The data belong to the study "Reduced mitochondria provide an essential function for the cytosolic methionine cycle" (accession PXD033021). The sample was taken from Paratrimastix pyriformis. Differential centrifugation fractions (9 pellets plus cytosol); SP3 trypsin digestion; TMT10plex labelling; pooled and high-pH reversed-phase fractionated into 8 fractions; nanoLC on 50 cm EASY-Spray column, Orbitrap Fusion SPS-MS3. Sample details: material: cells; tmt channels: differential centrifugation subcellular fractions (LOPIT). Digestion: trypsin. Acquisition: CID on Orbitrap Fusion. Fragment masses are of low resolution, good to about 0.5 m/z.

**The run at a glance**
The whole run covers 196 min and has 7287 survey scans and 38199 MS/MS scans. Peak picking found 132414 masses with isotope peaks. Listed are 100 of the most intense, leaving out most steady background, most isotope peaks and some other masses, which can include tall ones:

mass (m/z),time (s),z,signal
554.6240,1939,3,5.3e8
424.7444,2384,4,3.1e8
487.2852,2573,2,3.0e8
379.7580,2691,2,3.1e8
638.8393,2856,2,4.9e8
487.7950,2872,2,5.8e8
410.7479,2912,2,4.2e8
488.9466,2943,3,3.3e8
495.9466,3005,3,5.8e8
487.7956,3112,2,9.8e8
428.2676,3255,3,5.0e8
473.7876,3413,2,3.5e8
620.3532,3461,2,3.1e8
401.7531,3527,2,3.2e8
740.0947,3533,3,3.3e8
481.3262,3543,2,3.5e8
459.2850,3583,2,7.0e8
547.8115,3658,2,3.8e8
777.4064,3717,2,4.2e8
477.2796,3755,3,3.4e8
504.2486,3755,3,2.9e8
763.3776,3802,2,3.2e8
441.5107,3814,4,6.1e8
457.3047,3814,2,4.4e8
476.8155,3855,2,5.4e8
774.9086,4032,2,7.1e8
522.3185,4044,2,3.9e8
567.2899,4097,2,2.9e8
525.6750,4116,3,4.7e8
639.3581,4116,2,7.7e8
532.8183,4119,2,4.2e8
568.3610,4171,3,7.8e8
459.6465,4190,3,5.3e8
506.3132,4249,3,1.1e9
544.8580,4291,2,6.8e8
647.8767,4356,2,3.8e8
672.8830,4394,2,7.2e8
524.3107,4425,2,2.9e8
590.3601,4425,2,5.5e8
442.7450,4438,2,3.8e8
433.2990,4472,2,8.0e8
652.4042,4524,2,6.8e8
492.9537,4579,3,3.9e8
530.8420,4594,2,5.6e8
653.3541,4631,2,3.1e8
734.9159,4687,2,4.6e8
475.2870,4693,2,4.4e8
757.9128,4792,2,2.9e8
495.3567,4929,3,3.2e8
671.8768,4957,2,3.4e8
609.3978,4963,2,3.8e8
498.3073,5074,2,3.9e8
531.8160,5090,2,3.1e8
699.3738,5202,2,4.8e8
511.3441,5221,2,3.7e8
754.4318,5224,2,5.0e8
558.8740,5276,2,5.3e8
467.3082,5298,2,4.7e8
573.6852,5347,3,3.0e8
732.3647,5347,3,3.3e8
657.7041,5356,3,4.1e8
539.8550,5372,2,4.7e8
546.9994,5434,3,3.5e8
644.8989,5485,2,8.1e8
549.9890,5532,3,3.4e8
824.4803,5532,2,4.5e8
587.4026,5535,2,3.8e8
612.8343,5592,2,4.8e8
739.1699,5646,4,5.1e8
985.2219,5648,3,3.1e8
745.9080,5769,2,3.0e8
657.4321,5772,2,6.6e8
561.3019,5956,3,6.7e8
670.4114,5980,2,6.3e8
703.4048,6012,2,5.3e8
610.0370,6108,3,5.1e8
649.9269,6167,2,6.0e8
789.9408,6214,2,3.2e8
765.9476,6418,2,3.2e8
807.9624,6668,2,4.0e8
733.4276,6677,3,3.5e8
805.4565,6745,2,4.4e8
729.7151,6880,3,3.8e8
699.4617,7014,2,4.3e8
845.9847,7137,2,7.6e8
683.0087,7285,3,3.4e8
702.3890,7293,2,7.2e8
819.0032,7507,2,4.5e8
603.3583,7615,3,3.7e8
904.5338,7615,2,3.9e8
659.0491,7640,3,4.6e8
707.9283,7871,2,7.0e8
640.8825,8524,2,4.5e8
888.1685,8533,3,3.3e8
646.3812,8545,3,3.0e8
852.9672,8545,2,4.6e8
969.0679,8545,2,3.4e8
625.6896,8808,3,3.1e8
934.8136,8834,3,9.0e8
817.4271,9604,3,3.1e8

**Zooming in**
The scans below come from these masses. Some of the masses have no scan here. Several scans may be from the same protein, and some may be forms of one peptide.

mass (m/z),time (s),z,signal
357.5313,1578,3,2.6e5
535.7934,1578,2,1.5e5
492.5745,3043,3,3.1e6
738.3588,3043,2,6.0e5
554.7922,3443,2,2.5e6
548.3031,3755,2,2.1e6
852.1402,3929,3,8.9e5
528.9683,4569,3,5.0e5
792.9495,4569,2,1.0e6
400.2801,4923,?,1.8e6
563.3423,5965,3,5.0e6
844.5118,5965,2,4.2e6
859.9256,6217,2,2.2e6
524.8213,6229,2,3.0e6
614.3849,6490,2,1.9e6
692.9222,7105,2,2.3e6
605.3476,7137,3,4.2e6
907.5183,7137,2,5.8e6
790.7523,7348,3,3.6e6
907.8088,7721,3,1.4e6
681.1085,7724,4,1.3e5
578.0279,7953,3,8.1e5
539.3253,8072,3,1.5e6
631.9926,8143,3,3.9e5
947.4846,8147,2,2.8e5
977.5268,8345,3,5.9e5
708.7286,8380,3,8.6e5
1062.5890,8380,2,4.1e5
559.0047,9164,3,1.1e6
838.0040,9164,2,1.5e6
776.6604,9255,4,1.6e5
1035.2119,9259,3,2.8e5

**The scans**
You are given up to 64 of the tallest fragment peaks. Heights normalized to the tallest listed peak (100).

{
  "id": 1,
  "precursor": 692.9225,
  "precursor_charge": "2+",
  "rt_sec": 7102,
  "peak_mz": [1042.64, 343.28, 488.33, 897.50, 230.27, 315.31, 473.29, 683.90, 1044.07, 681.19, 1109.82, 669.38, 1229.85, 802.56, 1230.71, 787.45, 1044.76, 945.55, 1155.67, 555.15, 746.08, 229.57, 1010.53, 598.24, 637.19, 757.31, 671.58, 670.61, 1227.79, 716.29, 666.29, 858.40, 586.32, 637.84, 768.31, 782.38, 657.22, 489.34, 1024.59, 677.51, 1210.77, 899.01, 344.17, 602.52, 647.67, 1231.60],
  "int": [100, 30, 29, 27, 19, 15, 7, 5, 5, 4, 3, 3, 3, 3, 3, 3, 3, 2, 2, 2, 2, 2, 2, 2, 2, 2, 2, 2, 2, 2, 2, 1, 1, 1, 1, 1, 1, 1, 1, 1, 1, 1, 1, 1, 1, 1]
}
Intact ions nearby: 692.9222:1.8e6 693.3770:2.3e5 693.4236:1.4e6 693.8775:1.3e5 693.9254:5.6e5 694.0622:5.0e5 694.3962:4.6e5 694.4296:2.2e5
Assigned peaks:
y4	488.33
y7	787.45
y9	945.55
y9++	473.29
y10	1042.64
b1	343.28
b4	598.24
b5	669.38
b7	897.50
b8	1010.53
b9	1109.82
b10	1210.77
a1	315.31
parent-H2O++	683.90
y4 isotope	489.34
Top candidate: [+229.1629]-IPSAALDLVTR
P(correct): 99%

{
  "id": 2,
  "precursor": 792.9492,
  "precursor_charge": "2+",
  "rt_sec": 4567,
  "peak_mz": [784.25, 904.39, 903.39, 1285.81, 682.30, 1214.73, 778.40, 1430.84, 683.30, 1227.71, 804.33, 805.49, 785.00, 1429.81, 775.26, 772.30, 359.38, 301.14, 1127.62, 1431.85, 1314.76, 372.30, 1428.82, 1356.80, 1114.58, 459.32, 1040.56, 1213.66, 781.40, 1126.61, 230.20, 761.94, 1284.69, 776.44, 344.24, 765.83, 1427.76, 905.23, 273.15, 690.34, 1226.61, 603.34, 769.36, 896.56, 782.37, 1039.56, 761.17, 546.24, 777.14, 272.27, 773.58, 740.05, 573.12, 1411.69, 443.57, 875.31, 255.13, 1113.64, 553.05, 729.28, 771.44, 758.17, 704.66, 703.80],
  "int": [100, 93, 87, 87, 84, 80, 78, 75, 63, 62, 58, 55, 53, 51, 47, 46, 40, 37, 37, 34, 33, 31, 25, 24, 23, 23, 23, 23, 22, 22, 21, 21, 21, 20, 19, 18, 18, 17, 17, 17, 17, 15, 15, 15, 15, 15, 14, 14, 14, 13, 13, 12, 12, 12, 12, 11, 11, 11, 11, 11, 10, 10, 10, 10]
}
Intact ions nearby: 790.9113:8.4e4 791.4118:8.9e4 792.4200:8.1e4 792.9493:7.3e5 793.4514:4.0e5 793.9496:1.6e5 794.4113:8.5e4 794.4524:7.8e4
Assigned peaks:
y6	682.30
y7	781.40
y10	1039.56
y11	1126.61
y12	1213.66
y13	1284.69
b1	301.14
b2	372.30
b3	459.32
b4	546.24
b5	603.34
b6	690.34
b7	804.33
b8	903.39
b10	1113.64
b11	1226.61
y2-NH3	255.13
a1	273.15
a2	344.24
parent-H2O++	784.25
Top candidate: [+229.1629]-AASSGSNVPLISPR
P(correct): 99%

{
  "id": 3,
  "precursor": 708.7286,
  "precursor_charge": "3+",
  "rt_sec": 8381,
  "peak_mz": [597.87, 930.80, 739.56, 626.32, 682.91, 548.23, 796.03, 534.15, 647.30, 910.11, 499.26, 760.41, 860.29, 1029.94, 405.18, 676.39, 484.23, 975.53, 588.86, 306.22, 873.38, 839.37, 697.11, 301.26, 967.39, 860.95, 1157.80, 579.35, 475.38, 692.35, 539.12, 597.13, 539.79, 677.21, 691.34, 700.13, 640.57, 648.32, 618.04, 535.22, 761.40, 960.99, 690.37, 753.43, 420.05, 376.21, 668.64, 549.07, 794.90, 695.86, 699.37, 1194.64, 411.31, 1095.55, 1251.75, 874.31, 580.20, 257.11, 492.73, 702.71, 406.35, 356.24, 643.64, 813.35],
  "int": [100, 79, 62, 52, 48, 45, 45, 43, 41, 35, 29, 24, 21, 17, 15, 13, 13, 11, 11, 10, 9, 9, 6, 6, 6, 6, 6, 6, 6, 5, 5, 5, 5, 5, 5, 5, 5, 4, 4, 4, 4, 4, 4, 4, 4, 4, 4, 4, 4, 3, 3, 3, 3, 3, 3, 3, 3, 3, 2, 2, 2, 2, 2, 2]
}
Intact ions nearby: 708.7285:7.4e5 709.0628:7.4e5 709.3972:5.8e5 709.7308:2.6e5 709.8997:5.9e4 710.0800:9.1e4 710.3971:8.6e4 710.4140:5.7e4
Assigned peaks:
y2	306.22
y3	405.18
y4	534.15
y5	647.30
y6	760.41
y7	873.38
y10	1157.80
y14++	813.35
b1	301.26
b3	499.26
b6	839.37
b7	967.39
b7++	484.23
b8	1095.55
b8++	548.23
b9	1194.64
b9++	597.87
b10	1251.75
b10++	626.32
b11++	682.91
b12++	739.56
b13++	796.03
b14++	860.29
b15++	910.11
b16++	975.53
b9-H2O++	588.86
y3 isotope	406.35
y4 isotope	535.22
y5 isotope	648.32
y6 isotope	761.40
y7 isotope	874.31
Top candidate: [+229.1629]-APTPDQQQVGLLLEVMR
P(correct): 99%

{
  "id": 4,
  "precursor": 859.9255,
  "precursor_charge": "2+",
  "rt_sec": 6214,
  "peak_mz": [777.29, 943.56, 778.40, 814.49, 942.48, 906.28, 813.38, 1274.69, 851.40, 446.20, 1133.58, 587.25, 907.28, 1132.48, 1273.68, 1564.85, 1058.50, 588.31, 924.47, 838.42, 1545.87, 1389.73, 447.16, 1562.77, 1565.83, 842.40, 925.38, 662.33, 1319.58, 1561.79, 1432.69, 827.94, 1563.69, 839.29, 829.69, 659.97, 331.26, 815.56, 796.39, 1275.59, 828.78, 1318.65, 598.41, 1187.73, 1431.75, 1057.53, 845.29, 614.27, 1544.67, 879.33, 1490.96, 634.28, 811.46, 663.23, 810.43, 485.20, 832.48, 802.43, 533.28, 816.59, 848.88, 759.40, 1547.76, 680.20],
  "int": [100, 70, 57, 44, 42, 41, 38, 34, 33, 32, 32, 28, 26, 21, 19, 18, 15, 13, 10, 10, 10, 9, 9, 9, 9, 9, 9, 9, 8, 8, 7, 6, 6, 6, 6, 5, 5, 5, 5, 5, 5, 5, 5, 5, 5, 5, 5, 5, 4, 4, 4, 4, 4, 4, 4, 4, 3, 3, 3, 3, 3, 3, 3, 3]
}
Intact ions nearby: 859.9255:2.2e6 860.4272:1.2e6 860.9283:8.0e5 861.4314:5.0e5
Assigned peaks:
y4	587.25
y6	813.38
y7	942.48
y8	1057.53
y10	1273.68
b1	331.26
b2	446.20
b3	533.28
b4	662.33
b5	777.29
b6	906.28
b8	1132.48
b9	1318.65
b10	1431.75
b11	1544.67
y6-NH3	796.39
y7-H2O	924.47
b5-H2O	759.40
a4	634.28
b2 isotope	447.16
y4 isotope	588.31
b4 isotope	663.23
b5 isotope	778.40
b6 isotope	907.28
Top candidate: [+229.1629]-TDSEDEPEWILR
P(correct): 99%

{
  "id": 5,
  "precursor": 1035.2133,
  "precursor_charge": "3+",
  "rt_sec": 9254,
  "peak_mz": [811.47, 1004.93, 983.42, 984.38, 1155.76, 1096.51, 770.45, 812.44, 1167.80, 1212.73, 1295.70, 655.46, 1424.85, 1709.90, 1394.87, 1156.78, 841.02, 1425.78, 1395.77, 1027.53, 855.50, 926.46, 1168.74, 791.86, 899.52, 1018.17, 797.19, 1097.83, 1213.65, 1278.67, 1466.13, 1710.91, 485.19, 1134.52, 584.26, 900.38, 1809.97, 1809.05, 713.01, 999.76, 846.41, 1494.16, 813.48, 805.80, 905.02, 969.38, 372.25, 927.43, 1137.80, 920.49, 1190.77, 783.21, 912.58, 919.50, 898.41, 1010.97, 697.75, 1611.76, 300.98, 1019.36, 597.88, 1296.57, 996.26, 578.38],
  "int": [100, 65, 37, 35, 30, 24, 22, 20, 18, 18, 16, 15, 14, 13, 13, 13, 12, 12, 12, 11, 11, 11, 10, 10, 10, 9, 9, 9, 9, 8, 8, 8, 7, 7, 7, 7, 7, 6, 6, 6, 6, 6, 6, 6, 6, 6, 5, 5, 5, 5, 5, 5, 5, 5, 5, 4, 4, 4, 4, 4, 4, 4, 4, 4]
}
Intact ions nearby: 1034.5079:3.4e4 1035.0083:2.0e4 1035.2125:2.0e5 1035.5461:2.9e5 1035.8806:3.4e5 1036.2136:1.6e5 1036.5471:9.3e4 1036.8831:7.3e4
Assigned peaks:
y7	811.47
y8	926.46
y9	983.42
y10	1096.51
y11++	584.26
y12	1295.70
y13	1394.87
y13++	697.75
y21++	1167.80
b2	372.25
b5	655.46
b6	770.45
b7	899.52
b8	1027.53
b9	1155.76
b9++	578.38
b10	1212.73
b12	1424.85
b14	1709.90
b14++	855.50
b15	1809.05
b15++	905.02
b17++	1004.93
y12-NH3	1278.67
b13-H2O++	797.19
b14-H2O++	846.41
y7 isotope	812.44
b7 isotope	900.38
y8 isotope	927.43
b9 isotope	1156.78
b10 isotope	1213.65
y12 isotope	1296.57
y13 isotope	1395.77
b12 isotope	1425.78
b14 isotope	1710.91
b15 isotope	1809.97
Top candidate: [+229.1629]-AALGLDEQQGPDWVVQALGDPAFLAHR
P(correct): 99%

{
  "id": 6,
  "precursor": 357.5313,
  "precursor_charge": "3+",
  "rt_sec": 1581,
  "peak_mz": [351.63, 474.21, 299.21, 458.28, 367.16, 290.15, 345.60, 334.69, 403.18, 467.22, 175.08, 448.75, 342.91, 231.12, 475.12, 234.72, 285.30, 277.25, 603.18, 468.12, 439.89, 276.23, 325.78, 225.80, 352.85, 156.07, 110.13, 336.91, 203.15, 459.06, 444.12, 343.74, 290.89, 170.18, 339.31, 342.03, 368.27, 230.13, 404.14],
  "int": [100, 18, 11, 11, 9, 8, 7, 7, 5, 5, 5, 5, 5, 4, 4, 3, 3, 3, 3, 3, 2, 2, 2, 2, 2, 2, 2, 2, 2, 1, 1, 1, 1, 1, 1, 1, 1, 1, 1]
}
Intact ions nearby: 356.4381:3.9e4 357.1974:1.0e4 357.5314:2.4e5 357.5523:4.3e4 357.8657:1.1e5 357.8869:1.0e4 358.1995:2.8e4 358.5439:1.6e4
Assigned peaks:
y1	175.08
y2	290.15
y3	403.18
y4	474.21
y5	603.18
b1	367.16
b2++	234.72
b3++	299.21
b4++	334.69
b6++	448.75
parent-H2O+++	351.63
b1 isotope	368.27
y3 isotope	404.14
y4 isotope	475.12
Top candidate: [+229.1629]-HTEAIDR
P(correct): 99%

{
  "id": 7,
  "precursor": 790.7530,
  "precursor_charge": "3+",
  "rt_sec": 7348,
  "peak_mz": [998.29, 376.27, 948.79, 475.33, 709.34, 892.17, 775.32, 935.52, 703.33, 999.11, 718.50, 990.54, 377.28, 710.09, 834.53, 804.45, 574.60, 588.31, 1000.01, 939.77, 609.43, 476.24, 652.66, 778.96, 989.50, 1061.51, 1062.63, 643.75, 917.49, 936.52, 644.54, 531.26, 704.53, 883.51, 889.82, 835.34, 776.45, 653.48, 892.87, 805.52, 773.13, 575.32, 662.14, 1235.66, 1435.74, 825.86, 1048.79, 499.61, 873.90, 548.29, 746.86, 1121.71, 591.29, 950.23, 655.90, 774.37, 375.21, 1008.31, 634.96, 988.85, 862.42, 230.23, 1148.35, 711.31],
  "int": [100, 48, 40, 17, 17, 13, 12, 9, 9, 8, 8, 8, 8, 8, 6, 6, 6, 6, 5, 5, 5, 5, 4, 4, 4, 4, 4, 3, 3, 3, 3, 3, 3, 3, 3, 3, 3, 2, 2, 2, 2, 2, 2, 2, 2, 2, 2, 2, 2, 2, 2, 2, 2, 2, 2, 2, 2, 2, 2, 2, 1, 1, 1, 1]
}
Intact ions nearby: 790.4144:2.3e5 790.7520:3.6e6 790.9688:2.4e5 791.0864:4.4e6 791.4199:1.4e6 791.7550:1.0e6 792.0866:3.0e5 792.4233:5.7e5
Assigned peaks:
y1	376.27
y2	475.33
y3	588.31
y4	703.33
y5	804.45
y6	935.52
b4	591.29
b6	775.32
b7	862.42
b8	990.54
b9	1061.51
b9++	531.26
b11	1235.66
b13	1435.74
b13++	718.50
b16++	892.17
b17++	948.79
b18++	998.29
y6-H2O	917.49
b11-H2O++	609.43
b13-H2O++	709.34
y1 isotope	377.28
y2 isotope	476.24
b6 isotope	776.45
y5 isotope	805.52
y6 isotope	936.52
Top candidate: [+229.1629]-GSGC[+57.0215]AISQASSSLMTDLVK[+229.1629]
P(correct): 99%

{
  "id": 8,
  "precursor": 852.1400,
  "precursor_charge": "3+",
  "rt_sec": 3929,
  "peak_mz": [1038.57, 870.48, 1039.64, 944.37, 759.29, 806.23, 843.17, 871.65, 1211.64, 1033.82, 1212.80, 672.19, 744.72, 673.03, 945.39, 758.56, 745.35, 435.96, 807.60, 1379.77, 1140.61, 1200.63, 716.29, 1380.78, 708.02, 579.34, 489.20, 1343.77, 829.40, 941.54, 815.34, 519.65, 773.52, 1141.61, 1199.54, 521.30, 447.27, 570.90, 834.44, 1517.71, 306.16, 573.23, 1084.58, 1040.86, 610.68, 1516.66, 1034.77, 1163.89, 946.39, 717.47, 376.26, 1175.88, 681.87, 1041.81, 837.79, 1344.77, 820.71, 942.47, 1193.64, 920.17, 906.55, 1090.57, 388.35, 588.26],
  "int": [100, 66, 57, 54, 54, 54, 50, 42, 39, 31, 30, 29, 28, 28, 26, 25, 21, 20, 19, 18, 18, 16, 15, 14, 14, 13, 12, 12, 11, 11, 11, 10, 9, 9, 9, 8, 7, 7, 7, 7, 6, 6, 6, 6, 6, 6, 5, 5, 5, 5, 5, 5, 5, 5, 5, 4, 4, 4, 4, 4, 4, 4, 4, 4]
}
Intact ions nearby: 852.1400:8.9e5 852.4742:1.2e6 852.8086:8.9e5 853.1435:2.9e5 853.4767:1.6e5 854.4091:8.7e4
Assigned peaks:
y1	376.26
y2	447.27
y5	716.29
y6	773.52
y7	870.48
y7++	435.96
y8	941.54
y9	1038.57
y9++	519.65
y10	1175.88
y10++	588.26
y12	1343.77
y12++	672.19
y13++	708.02
y15++	806.23
y20++	1033.82
b2	388.35
b3	489.20
b7	815.34
b8	944.37
b10	1140.61
b11	1211.64
b13	1379.77
b14	1516.66
b14++	759.29
b15++	807.60
b16++	843.17
b18++	920.17
b11-H2O	1193.64
y5 isotope	717.47
y7 isotope	871.65
y8 isotope	942.47
b8 isotope	945.39
y9 isotope	1039.64
b10 isotope	1141.61
b11 isotope	1212.80
y12 isotope	1344.77
b13 isotope	1380.78
b14 isotope	1517.71
Top candidate: [+229.1629]-SATPSAAEPVAPAHPAPGPTAAK[+229.1629]
P(correct): 99%

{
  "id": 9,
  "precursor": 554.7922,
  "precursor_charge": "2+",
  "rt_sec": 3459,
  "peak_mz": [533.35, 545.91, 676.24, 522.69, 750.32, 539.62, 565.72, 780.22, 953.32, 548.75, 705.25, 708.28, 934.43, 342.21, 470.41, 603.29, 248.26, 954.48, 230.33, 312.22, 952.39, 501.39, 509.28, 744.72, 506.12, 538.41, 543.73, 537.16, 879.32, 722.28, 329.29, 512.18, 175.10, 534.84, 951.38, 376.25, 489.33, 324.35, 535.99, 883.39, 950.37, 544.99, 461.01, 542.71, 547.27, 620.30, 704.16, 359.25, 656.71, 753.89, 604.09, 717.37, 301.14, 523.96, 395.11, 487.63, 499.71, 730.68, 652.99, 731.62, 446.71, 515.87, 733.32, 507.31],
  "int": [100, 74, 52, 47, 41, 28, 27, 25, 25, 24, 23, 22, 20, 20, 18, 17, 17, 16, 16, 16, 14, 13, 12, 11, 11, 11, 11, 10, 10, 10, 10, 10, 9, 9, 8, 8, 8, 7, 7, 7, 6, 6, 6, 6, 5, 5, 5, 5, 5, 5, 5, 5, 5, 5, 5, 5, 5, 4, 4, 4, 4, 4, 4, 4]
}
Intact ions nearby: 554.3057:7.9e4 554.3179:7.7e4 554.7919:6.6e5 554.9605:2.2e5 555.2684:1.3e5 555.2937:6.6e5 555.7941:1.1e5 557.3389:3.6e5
Assigned peaks:
y1	175.10
y3	359.25
y4	506.12
y5	620.30
y6	780.22
b1	329.29
b3	603.29
b4	750.32
b6	934.43
y3-NH3	342.21
b4-NH3	733.32
a1	301.14
parent-H2O++	545.91
y4 isotope	507.31
b3 isotope	604.09
Top candidate: [+229.1629]-VC[+57.0215]NFPSR
P(correct): 70%
Alternatives: something else (prob. 30%)

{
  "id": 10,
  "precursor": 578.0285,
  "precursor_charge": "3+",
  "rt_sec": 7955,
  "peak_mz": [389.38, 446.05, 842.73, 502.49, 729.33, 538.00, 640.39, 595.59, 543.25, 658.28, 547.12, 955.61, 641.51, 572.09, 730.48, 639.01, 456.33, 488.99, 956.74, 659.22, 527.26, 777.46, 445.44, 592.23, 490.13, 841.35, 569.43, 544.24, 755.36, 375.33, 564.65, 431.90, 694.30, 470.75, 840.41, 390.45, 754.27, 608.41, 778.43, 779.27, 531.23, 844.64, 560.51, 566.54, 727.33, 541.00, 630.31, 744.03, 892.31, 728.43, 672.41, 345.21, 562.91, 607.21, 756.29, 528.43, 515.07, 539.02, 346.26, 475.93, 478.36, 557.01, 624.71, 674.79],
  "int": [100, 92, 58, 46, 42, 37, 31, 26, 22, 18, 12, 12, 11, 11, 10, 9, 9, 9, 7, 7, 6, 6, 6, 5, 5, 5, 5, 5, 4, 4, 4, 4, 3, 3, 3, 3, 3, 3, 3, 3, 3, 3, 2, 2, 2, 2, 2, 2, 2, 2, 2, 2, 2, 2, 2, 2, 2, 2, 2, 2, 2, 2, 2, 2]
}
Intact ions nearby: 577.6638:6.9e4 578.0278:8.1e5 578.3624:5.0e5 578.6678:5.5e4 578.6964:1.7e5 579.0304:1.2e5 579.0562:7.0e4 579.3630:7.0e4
Assigned peaks:
y5	543.25
y6	658.28
y7	729.33
y9	955.61
y10++	547.12
b3	527.26
b4	640.39
b5	777.46
b5++	389.38
b6++	446.05
b7++	502.49
b8++	538.00
b9++	595.59
b12++	744.03
b2 or y4	456.33
y12++ or b10++	639.01
parent-H2O+++	572.09
b3 isotope	528.43
y5 isotope	544.24
b4 isotope	641.51
y6 isotope	659.22
y7 isotope	730.48
b5 isotope	778.43
y9 isotope	956.74
Top candidate: [+229.1629]-LLALHLLADSPLAR
P(correct): 99%

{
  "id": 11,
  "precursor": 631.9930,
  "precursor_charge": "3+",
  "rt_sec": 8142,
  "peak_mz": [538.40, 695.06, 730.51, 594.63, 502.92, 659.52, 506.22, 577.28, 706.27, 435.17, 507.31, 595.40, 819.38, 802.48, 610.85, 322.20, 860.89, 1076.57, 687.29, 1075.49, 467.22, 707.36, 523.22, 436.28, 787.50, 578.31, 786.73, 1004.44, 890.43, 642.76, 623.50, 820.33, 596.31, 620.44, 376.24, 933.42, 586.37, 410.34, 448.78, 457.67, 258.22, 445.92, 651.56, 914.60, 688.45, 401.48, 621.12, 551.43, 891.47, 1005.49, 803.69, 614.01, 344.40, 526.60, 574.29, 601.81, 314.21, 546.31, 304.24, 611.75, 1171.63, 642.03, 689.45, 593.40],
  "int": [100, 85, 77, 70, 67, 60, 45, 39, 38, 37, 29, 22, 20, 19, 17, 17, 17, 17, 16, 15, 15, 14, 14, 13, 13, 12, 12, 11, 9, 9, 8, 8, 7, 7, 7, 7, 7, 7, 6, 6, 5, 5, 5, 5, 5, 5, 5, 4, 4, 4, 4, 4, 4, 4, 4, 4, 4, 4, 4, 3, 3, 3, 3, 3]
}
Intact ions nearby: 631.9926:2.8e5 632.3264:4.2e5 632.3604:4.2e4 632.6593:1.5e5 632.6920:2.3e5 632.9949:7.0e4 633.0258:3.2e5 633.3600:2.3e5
Assigned peaks:
y2	322.20
y3	435.17
y4	506.22
y5	577.28
y6	706.27
y7	819.38
y7++	410.34
y8	890.43
y8++	445.92
b4	574.29
b5	687.29
b7	933.42
b7++	467.22
b8	1004.44
b8++	502.92
b9	1075.49
b9++	538.40
b10++	594.63
b11++	659.52
b12++	695.06
b13++	730.51
b14++	786.73
b15++	860.89
a4	546.31
y3 isotope	436.28
y5 isotope	578.31
b5 isotope	688.45
y6 isotope	707.36
y7 isotope	820.33
y8 isotope	891.47
b8 isotope	1005.49
Top candidate: [+229.1629]-GTGELDMAALEAALM[+15.9949]R
P(correct): 99%

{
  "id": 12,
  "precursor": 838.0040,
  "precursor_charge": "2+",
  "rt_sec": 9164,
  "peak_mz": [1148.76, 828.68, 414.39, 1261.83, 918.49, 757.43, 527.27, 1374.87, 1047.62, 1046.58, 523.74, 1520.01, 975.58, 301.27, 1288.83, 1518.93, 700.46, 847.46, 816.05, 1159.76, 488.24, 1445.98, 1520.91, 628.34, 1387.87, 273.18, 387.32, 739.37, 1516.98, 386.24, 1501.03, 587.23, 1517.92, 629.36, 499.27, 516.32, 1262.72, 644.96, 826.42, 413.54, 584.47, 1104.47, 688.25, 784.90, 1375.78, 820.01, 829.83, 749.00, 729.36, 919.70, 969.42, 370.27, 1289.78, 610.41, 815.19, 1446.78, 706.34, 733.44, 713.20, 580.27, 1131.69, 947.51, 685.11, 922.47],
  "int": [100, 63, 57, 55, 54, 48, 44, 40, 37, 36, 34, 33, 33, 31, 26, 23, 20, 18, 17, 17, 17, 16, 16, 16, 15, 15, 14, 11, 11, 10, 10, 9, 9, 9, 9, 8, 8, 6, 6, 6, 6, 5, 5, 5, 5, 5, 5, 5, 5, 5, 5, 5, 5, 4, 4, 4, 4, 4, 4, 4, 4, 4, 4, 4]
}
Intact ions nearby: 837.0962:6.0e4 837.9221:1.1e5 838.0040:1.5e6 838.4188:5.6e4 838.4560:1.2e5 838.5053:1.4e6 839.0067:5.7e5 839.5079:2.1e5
Assigned peaks:
y3	387.32
y4	516.32
y6	700.46
y7	847.46
y8	918.49
y9	1047.62
y10	1148.76
y11	1261.83
y12	1374.87
y12++	688.25
b1	301.27
b2	414.39
b3	527.27
b4	628.34
b5	757.43
b6	828.68
b7	975.58
b8	1046.58
b9	1159.76
b10	1288.83
b11	1387.87
b12	1501.03
y3-NH3	370.27
b4-H2O	610.41
b5-H2O	739.37
a1	273.18
a2	386.24
y4-NH3 or a3	499.27
b6 isotope	829.83
y11 isotope	1262.72
b10 isotope	1289.78
y12 isotope	1375.78
Top candidate: [+229.1629]-ALLTEAFALEVIR
P(correct): 99%

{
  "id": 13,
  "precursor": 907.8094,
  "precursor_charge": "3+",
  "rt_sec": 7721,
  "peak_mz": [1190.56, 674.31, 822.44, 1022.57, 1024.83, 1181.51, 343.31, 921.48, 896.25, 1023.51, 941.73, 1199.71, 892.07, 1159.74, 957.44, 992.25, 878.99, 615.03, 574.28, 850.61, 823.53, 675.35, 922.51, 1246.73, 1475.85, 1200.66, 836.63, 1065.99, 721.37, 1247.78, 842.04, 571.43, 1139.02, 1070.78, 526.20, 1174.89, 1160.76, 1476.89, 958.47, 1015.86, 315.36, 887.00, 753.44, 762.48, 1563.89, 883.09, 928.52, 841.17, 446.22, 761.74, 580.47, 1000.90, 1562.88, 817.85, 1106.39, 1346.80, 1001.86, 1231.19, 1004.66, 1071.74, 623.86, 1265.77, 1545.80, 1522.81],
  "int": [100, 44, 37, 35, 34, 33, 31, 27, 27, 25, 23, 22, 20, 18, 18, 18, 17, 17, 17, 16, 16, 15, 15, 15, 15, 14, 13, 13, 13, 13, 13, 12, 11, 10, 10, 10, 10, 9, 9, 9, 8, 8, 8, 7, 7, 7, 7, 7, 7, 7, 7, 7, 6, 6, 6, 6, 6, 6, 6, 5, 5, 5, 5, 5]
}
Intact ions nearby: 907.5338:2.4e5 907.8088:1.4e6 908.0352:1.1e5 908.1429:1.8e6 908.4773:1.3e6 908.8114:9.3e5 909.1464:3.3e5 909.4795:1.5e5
Assigned peaks:
y4	446.22
y6	574.28
y7	721.37
y8	822.44
y9	921.48
y10	1022.57
y11	1159.74
y11++	580.47
y12	1246.73
y12++	623.86
y14	1522.81
y16++	883.09
y19++	1024.83
y20++	1106.39
y22++	1190.56
b1	343.31
b4	674.31
b7	957.44
b8	1070.78
b9	1199.71
b10	1346.80
b11	1475.85
b12	1562.88
b13++	850.61
b16++	1000.90
b19++	1139.02
y10-H2O	1004.66
y11-H2O++	571.43
y12-H2O++	615.03
b14-H2O++	892.07
b15-H2O++	941.73
b16-H2O++	992.25
a1	315.36
b4 isotope	675.35
y8 isotope	823.53
y9 isotope	922.51
b7 isotope	958.47
y10 isotope	1023.51
b8 isotope	1071.74
y11 isotope	1160.76
b9 isotope	1200.66
y12 isotope	1247.78
b11 isotope	1476.89
b12 isotope	1563.89
Top candidate: [+229.1629]-LPAYPGEIEFESHTVTFGAALSR
P(correct): 99%

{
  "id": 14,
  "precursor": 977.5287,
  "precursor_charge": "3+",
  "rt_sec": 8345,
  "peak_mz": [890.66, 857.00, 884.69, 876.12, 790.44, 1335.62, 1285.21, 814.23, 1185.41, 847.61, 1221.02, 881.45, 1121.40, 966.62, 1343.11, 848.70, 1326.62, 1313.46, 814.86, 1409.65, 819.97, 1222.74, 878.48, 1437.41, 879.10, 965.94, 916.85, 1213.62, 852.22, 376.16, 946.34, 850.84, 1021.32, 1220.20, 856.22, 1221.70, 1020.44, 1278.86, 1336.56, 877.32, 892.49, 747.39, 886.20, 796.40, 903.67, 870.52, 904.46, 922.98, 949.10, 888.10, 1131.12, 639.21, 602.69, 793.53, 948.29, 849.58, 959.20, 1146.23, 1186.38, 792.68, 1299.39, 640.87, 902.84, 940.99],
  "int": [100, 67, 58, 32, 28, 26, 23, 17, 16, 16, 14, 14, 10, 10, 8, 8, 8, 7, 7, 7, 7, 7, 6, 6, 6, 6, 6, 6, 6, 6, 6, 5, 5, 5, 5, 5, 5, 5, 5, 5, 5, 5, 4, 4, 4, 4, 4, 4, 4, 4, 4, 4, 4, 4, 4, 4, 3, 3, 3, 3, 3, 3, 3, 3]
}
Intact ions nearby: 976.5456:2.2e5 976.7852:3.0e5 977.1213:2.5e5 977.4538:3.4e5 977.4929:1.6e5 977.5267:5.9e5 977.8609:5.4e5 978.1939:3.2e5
Assigned peaks: none
Top candidate: no confident match

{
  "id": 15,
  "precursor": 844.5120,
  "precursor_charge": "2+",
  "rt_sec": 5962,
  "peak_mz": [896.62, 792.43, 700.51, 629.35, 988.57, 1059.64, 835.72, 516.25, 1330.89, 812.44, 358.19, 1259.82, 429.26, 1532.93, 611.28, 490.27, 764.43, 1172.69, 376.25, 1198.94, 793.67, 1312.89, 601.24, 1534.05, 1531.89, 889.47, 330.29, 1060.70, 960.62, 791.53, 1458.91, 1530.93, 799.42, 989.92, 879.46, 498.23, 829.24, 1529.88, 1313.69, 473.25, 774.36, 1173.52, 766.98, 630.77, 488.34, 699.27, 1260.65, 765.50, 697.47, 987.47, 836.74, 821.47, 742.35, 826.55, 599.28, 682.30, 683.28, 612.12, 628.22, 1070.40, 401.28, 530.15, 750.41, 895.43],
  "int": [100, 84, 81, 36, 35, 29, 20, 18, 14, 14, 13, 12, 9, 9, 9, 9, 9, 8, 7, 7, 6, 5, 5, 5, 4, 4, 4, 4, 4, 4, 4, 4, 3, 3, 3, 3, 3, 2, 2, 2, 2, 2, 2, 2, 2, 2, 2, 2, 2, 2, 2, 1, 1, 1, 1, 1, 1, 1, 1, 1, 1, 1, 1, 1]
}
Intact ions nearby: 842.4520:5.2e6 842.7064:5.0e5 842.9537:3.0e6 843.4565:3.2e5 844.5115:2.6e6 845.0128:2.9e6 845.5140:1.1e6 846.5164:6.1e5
Assigned peaks:
y1	376.25
y2	490.27
y4	700.51
y5	799.42
y6	896.62
y7	1059.64
y8	1172.69
y9	1259.82
y10	1330.89
b1	358.19
b2	429.26
b3	516.25
b4	629.35
b5	792.43
b6	889.47
b7	988.57
y6-NH3	879.46
b3-H2O	498.23
b4-H2O	611.28
a1	330.29
a2	401.28
a3	488.34
a4	601.24
a5	764.43
a7	960.62
parent-H2O++	835.72
b4-H2O isotope	612.12
y7 isotope	1060.70
y8 isotope	1173.52
y9 isotope	1260.65
Top candidate: [+229.1629]-QASLYPVPINK[+229.1629]
P(correct): 99%

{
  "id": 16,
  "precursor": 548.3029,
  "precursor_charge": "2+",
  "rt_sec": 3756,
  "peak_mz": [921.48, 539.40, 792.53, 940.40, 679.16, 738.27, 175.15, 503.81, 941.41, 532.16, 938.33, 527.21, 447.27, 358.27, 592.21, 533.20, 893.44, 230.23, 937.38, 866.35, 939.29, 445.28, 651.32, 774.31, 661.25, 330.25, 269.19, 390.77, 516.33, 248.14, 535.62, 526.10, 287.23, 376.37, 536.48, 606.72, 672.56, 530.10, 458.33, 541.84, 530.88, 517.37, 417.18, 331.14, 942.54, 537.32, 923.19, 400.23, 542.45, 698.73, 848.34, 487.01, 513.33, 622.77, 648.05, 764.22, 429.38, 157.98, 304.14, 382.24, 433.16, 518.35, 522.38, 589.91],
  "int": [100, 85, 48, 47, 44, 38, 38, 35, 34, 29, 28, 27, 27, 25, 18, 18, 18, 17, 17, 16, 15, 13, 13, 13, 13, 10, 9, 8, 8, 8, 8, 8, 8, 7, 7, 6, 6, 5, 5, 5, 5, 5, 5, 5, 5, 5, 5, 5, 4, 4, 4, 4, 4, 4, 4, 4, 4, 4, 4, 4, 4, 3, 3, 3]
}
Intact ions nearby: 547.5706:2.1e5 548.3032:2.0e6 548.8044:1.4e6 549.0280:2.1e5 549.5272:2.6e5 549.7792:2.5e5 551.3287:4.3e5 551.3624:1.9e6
Assigned peaks:
y1	175.15
y2	304.14
y5	651.32
y6	738.27
b1	358.27
b2	445.28
b3	592.21
b4	679.16
b5	792.53
b6	921.48
y1-NH3	157.98
y2-NH3	287.23
y3-NH3	400.23
b4-H2O	661.25
b5-H2O	774.31
a1	330.25
a6	893.44
parent-H2O++	539.40
Top candidate: [+229.1629]-QSFSLER
P(correct): 99%

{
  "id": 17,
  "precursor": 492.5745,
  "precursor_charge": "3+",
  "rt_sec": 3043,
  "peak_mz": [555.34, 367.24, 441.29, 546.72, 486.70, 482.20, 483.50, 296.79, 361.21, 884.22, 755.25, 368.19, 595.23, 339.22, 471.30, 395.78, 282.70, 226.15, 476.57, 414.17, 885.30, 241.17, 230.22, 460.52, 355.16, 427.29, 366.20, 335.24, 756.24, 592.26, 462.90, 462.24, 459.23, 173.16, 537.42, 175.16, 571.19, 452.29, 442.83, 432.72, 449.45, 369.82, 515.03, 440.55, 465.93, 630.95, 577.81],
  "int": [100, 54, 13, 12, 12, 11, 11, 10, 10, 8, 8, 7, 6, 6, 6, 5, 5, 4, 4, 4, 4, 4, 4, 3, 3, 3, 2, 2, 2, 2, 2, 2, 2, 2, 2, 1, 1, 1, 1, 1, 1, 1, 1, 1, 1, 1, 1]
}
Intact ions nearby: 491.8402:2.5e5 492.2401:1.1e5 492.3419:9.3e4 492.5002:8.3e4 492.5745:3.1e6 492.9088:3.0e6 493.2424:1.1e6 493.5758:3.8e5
Assigned peaks:
y2	335.24
y3	482.20
y4	595.23
y5	755.25
y6	884.22
y8++	555.34
b1	367.24
b3++	296.79
b4++	361.21
b5++	441.29
a1	339.22
y8-NH3++ or y8-H2O++	546.72
parent-H2O+++	486.70
b1 isotope	368.19
y5 isotope	756.24
y6 isotope	885.30
Top candidate: [+229.1629]-HPQEC[+57.0215]IFC[+57.0215]R
P(correct): 99%

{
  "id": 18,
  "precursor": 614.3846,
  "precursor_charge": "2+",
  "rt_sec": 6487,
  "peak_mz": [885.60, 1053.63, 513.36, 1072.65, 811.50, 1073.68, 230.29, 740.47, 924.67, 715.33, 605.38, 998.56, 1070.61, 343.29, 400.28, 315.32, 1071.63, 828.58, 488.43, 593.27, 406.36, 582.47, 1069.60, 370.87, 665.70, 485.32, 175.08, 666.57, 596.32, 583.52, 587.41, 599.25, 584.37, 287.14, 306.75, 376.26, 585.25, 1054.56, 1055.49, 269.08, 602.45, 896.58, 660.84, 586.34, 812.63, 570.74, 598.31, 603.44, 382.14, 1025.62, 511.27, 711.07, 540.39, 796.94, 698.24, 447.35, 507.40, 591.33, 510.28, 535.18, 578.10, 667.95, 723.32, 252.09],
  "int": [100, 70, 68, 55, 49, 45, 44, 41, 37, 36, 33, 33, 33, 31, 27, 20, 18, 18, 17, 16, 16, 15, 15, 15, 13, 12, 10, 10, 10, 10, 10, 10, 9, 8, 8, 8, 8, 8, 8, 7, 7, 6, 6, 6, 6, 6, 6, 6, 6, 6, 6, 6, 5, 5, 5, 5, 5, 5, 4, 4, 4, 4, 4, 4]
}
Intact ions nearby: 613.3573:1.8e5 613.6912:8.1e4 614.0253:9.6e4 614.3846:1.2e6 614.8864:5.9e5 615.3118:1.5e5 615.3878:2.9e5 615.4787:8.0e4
Assigned peaks:
y1	175.08
y4	488.43
y6	715.33
y7	828.58
y8	885.60
b1	343.29
b2	400.28
b3	513.36
b5	740.47
b6	811.50
b7	924.67
b8	1053.63
y2-NH3	287.14
y5-H2O	598.31
y5-NH3	599.25
b2-H2O	382.14
a1	315.32
a3	485.32
a7	896.58
a8	1025.62
parent-H2O++	605.38
b6 isotope	812.63
b8 isotope	1054.56
Top candidate: [+229.1629]-LGLVQALER
P(correct): 99%

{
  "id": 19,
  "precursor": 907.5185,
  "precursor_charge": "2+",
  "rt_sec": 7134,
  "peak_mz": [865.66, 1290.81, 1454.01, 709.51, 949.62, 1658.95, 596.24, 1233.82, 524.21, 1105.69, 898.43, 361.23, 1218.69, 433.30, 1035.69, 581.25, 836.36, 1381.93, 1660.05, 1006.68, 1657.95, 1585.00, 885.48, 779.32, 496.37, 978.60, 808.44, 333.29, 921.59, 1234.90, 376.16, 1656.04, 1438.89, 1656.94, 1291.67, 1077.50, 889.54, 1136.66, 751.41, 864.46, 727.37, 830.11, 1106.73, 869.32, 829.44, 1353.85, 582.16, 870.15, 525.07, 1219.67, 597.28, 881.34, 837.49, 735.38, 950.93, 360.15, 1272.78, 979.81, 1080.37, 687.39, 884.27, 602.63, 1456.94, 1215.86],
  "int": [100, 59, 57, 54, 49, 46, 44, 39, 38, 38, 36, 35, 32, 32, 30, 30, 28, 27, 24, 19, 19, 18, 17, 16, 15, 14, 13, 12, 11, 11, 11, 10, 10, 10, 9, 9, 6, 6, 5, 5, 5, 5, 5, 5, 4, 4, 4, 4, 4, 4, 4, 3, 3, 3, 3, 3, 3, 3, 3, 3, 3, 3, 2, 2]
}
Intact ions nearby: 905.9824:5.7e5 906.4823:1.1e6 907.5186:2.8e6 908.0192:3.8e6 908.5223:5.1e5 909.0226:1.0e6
Assigned peaks:
y1	376.16
y2	433.30
y3	596.24
y4	709.51
y5	808.44
y6	865.66
y7	978.60
y8	1035.69
y9	1136.66
y10	1233.82
y11	1290.81
y12	1454.01
y12++	727.37
b1	361.23
b2	524.21
b3	581.25
b5	779.32
b6	836.36
b7	949.62
b8	1006.68
b9	1105.69
b10	1218.69
b11	1381.93
b12	1438.89
y10-H2O	1215.86
y11-H2O	1272.78
a1	333.29
a2	496.37
a5	751.41
a7	921.59
a11	1353.85
parent-H2O++	898.43
b2 isotope	525.07
b3 isotope	582.16
y3 isotope	597.28
b6 isotope	837.49
b9 isotope	1106.73
b10 isotope	1219.67
y10 isotope	1234.90
y11 isotope	1291.67
Top candidate: [+229.1629]-MYGPTGIGVLYGK[+229.1629]
P(correct): 99%

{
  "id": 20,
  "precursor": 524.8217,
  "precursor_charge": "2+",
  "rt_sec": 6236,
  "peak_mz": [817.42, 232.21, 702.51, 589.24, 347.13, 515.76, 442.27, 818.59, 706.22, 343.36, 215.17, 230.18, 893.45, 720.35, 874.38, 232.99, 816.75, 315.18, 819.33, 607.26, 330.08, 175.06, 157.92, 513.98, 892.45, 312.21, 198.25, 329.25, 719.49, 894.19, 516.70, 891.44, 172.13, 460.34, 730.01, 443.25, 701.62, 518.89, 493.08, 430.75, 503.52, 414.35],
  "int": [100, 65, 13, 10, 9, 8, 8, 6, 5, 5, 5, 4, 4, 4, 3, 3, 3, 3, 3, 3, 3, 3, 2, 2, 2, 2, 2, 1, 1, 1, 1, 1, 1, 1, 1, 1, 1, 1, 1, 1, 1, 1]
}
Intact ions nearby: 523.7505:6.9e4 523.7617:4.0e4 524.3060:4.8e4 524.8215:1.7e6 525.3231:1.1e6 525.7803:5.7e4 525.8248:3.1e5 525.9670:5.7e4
Assigned peaks:
y1	175.06
y2	232.21
y3	347.13
y5	607.26
y6	706.22
b1	343.36
b2	442.27
b3	589.24
b4	702.51
b5	817.42
b6	874.38
y1-NH3	157.92
y2-NH3	215.17
y3-NH3	330.08
a1	315.18
parent-H2O++	515.76
b5 isotope	818.59
Top candidate: [+229.1629]-LVFIN[+0.9840]GR
P(correct): 99%

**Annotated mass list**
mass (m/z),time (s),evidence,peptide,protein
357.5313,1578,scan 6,[+229.1629]-HTEAIDR,Nucleolar pre-ribosomal-associated protein 1 (A0ABQ8UR54)
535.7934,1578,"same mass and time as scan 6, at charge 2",[+229.1629]-HTEAIDR,Nucleolar pre-ribosomal-associated protein 1 (A0ABQ8UR54)
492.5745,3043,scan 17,[+229.1629]-HPQEC[+57.0215]IFC[+57.0215]R,cysteine desulfurase (A0ABQ8UT33)
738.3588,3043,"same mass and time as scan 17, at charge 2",[+229.1629]-HPQEC[+57.0215]IFC[+57.0215]R,cysteine desulfurase (A0ABQ8UT33)
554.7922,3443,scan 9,[+229.1629]-VC[+57.0215]NFPSR (uncertain),"cysteine desulfurase (A0ABQ8UT33), if the peptide is right"
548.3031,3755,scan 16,[+229.1629]-QSFSLER,Nucleolar pre-ribosomal-associated protein 1 (A0ABQ8UR54)
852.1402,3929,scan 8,[+229.1629]-SATPSAAEPVAPAHPAPGPTAAK[+229.1629],Nucleolar pre-ribosomal-associated protein 1 (A0ABQ8UR54)
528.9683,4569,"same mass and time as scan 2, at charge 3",[+229.1629]-AASSGSNVPLISPR,cysteine desulfurase (A0ABQ8UT33)
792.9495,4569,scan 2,[+229.1629]-AASSGSNVPLISPR,cysteine desulfurase (A0ABQ8UT33)
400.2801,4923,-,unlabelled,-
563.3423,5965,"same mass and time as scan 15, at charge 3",[+229.1629]-QASLYPVPINK[+229.1629],cysteine desulfurase (A0ABQ8UT33)
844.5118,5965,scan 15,[+229.1629]-QASLYPVPINK[+229.1629],cysteine desulfurase (A0ABQ8UT33)
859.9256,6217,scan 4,[+229.1629]-TDSEDEPEWILR,Nucleolar pre-ribosomal-associated protein 1 (A0ABQ8UR54)
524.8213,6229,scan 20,[+229.1629]-LVFIN[+0.9840]GR,cysteine desulfurase (A0ABQ8UT33)
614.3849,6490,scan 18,[+229.1629]-LGLVQALER,Nucleolar pre-ribosomal-associated protein 1 (A0ABQ8UR54)
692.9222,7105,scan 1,[+229.1629]-IPSAALDLVTR,Nucleolar pre-ribosomal-associated protein 1 (A0ABQ8UR54)
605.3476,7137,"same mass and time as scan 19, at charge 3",[+229.1629]-MYGPTGIGVLYGK[+229.1629],cysteine desulfurase (A0ABQ8UT33)
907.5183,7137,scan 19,[+229.1629]-MYGPTGIGVLYGK[+229.1629],cysteine desulfurase (A0ABQ8UT33)
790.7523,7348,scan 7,[+229.1629]-GSGC[+57.0215]AISQASSSLMTDLVK[+229.1629],cysteine desulfurase (A0ABQ8UT33)
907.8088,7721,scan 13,[+229.1629]-LPAYPGEIEFESHTVTFGAALSR,cysteine desulfurase (A0ABQ8UT33)
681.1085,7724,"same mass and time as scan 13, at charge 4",[+229.1629]-LPAYPGEIEFESHTVTFGAALSR,cysteine desulfurase (A0ABQ8UT33)
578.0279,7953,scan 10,[+229.1629]-LLALHLLADSPLAR,Nucleolar pre-ribosomal-associated protein 1 (A0ABQ8UR54)
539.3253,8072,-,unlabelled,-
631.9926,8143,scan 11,[+229.1629]-GTGELDMAALEAALM[+15.9949]R,cysteine desulfurase (A0ABQ8UT33)
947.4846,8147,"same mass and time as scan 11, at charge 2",[+229.1629]-GTGELDMAALEAALM[+15.9949]R,cysteine desulfurase (A0ABQ8UT33)
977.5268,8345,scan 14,unlabelled,-
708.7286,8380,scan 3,[+229.1629]-APTPDQQQVGLLLEVMR,Nucleolar pre-ribosomal-associated protein 1 (A0ABQ8UR54)
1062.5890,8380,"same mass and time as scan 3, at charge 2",[+229.1629]-APTPDQQQVGLLLEVMR,Nucleolar pre-ribosomal-associated protein 1 (A0ABQ8UR54)
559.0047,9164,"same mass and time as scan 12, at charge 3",[+229.1629]-ALLTEAFALEVIR,cysteine desulfurase (A0ABQ8UT33)
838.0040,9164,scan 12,[+229.1629]-ALLTEAFALEVIR,cysteine desulfurase (A0ABQ8UT33)
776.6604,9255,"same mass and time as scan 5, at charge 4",[+229.1629]-AALGLDEQQGPDWVVQALGDPAFLAHR,Nucleolar pre-ribosomal-associated protein 1 (A0ABQ8UR54)
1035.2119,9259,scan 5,[+229.1629]-AALGLDEQQGPDWVVQALGDPAFLAHR,Nucleolar pre-ribosomal-associated protein 1 (A0ABQ8UR54)

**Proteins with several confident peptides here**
- Scans 1, 3, 4, 5, 6, 8, 10, 16 and 18: 9 peptides of Nucleolar pre-ribosomal-associated protein 1 (PAPYR_2787, A0ABQ8UR54). These scans cover residues 374-387, 769-791, 1388-1394, 1624-1632, 1648-1654, 1751-1777, 1960-1976, 2120-2130 and 2254-2265 of its 2283 residues.
- Scans 2, 7, 11, 12, 13, 15, 17, 19 and 20: 9 peptides of cysteine desulfurase (PAPYR_904, A0ABQ8UT33). These scans cover residues 98-104, 203-216, 341-363, 517-529, 678-686, 732-758, 823-835 and 1054-1072 of its 1246 residues. Scan 9 may belong here too.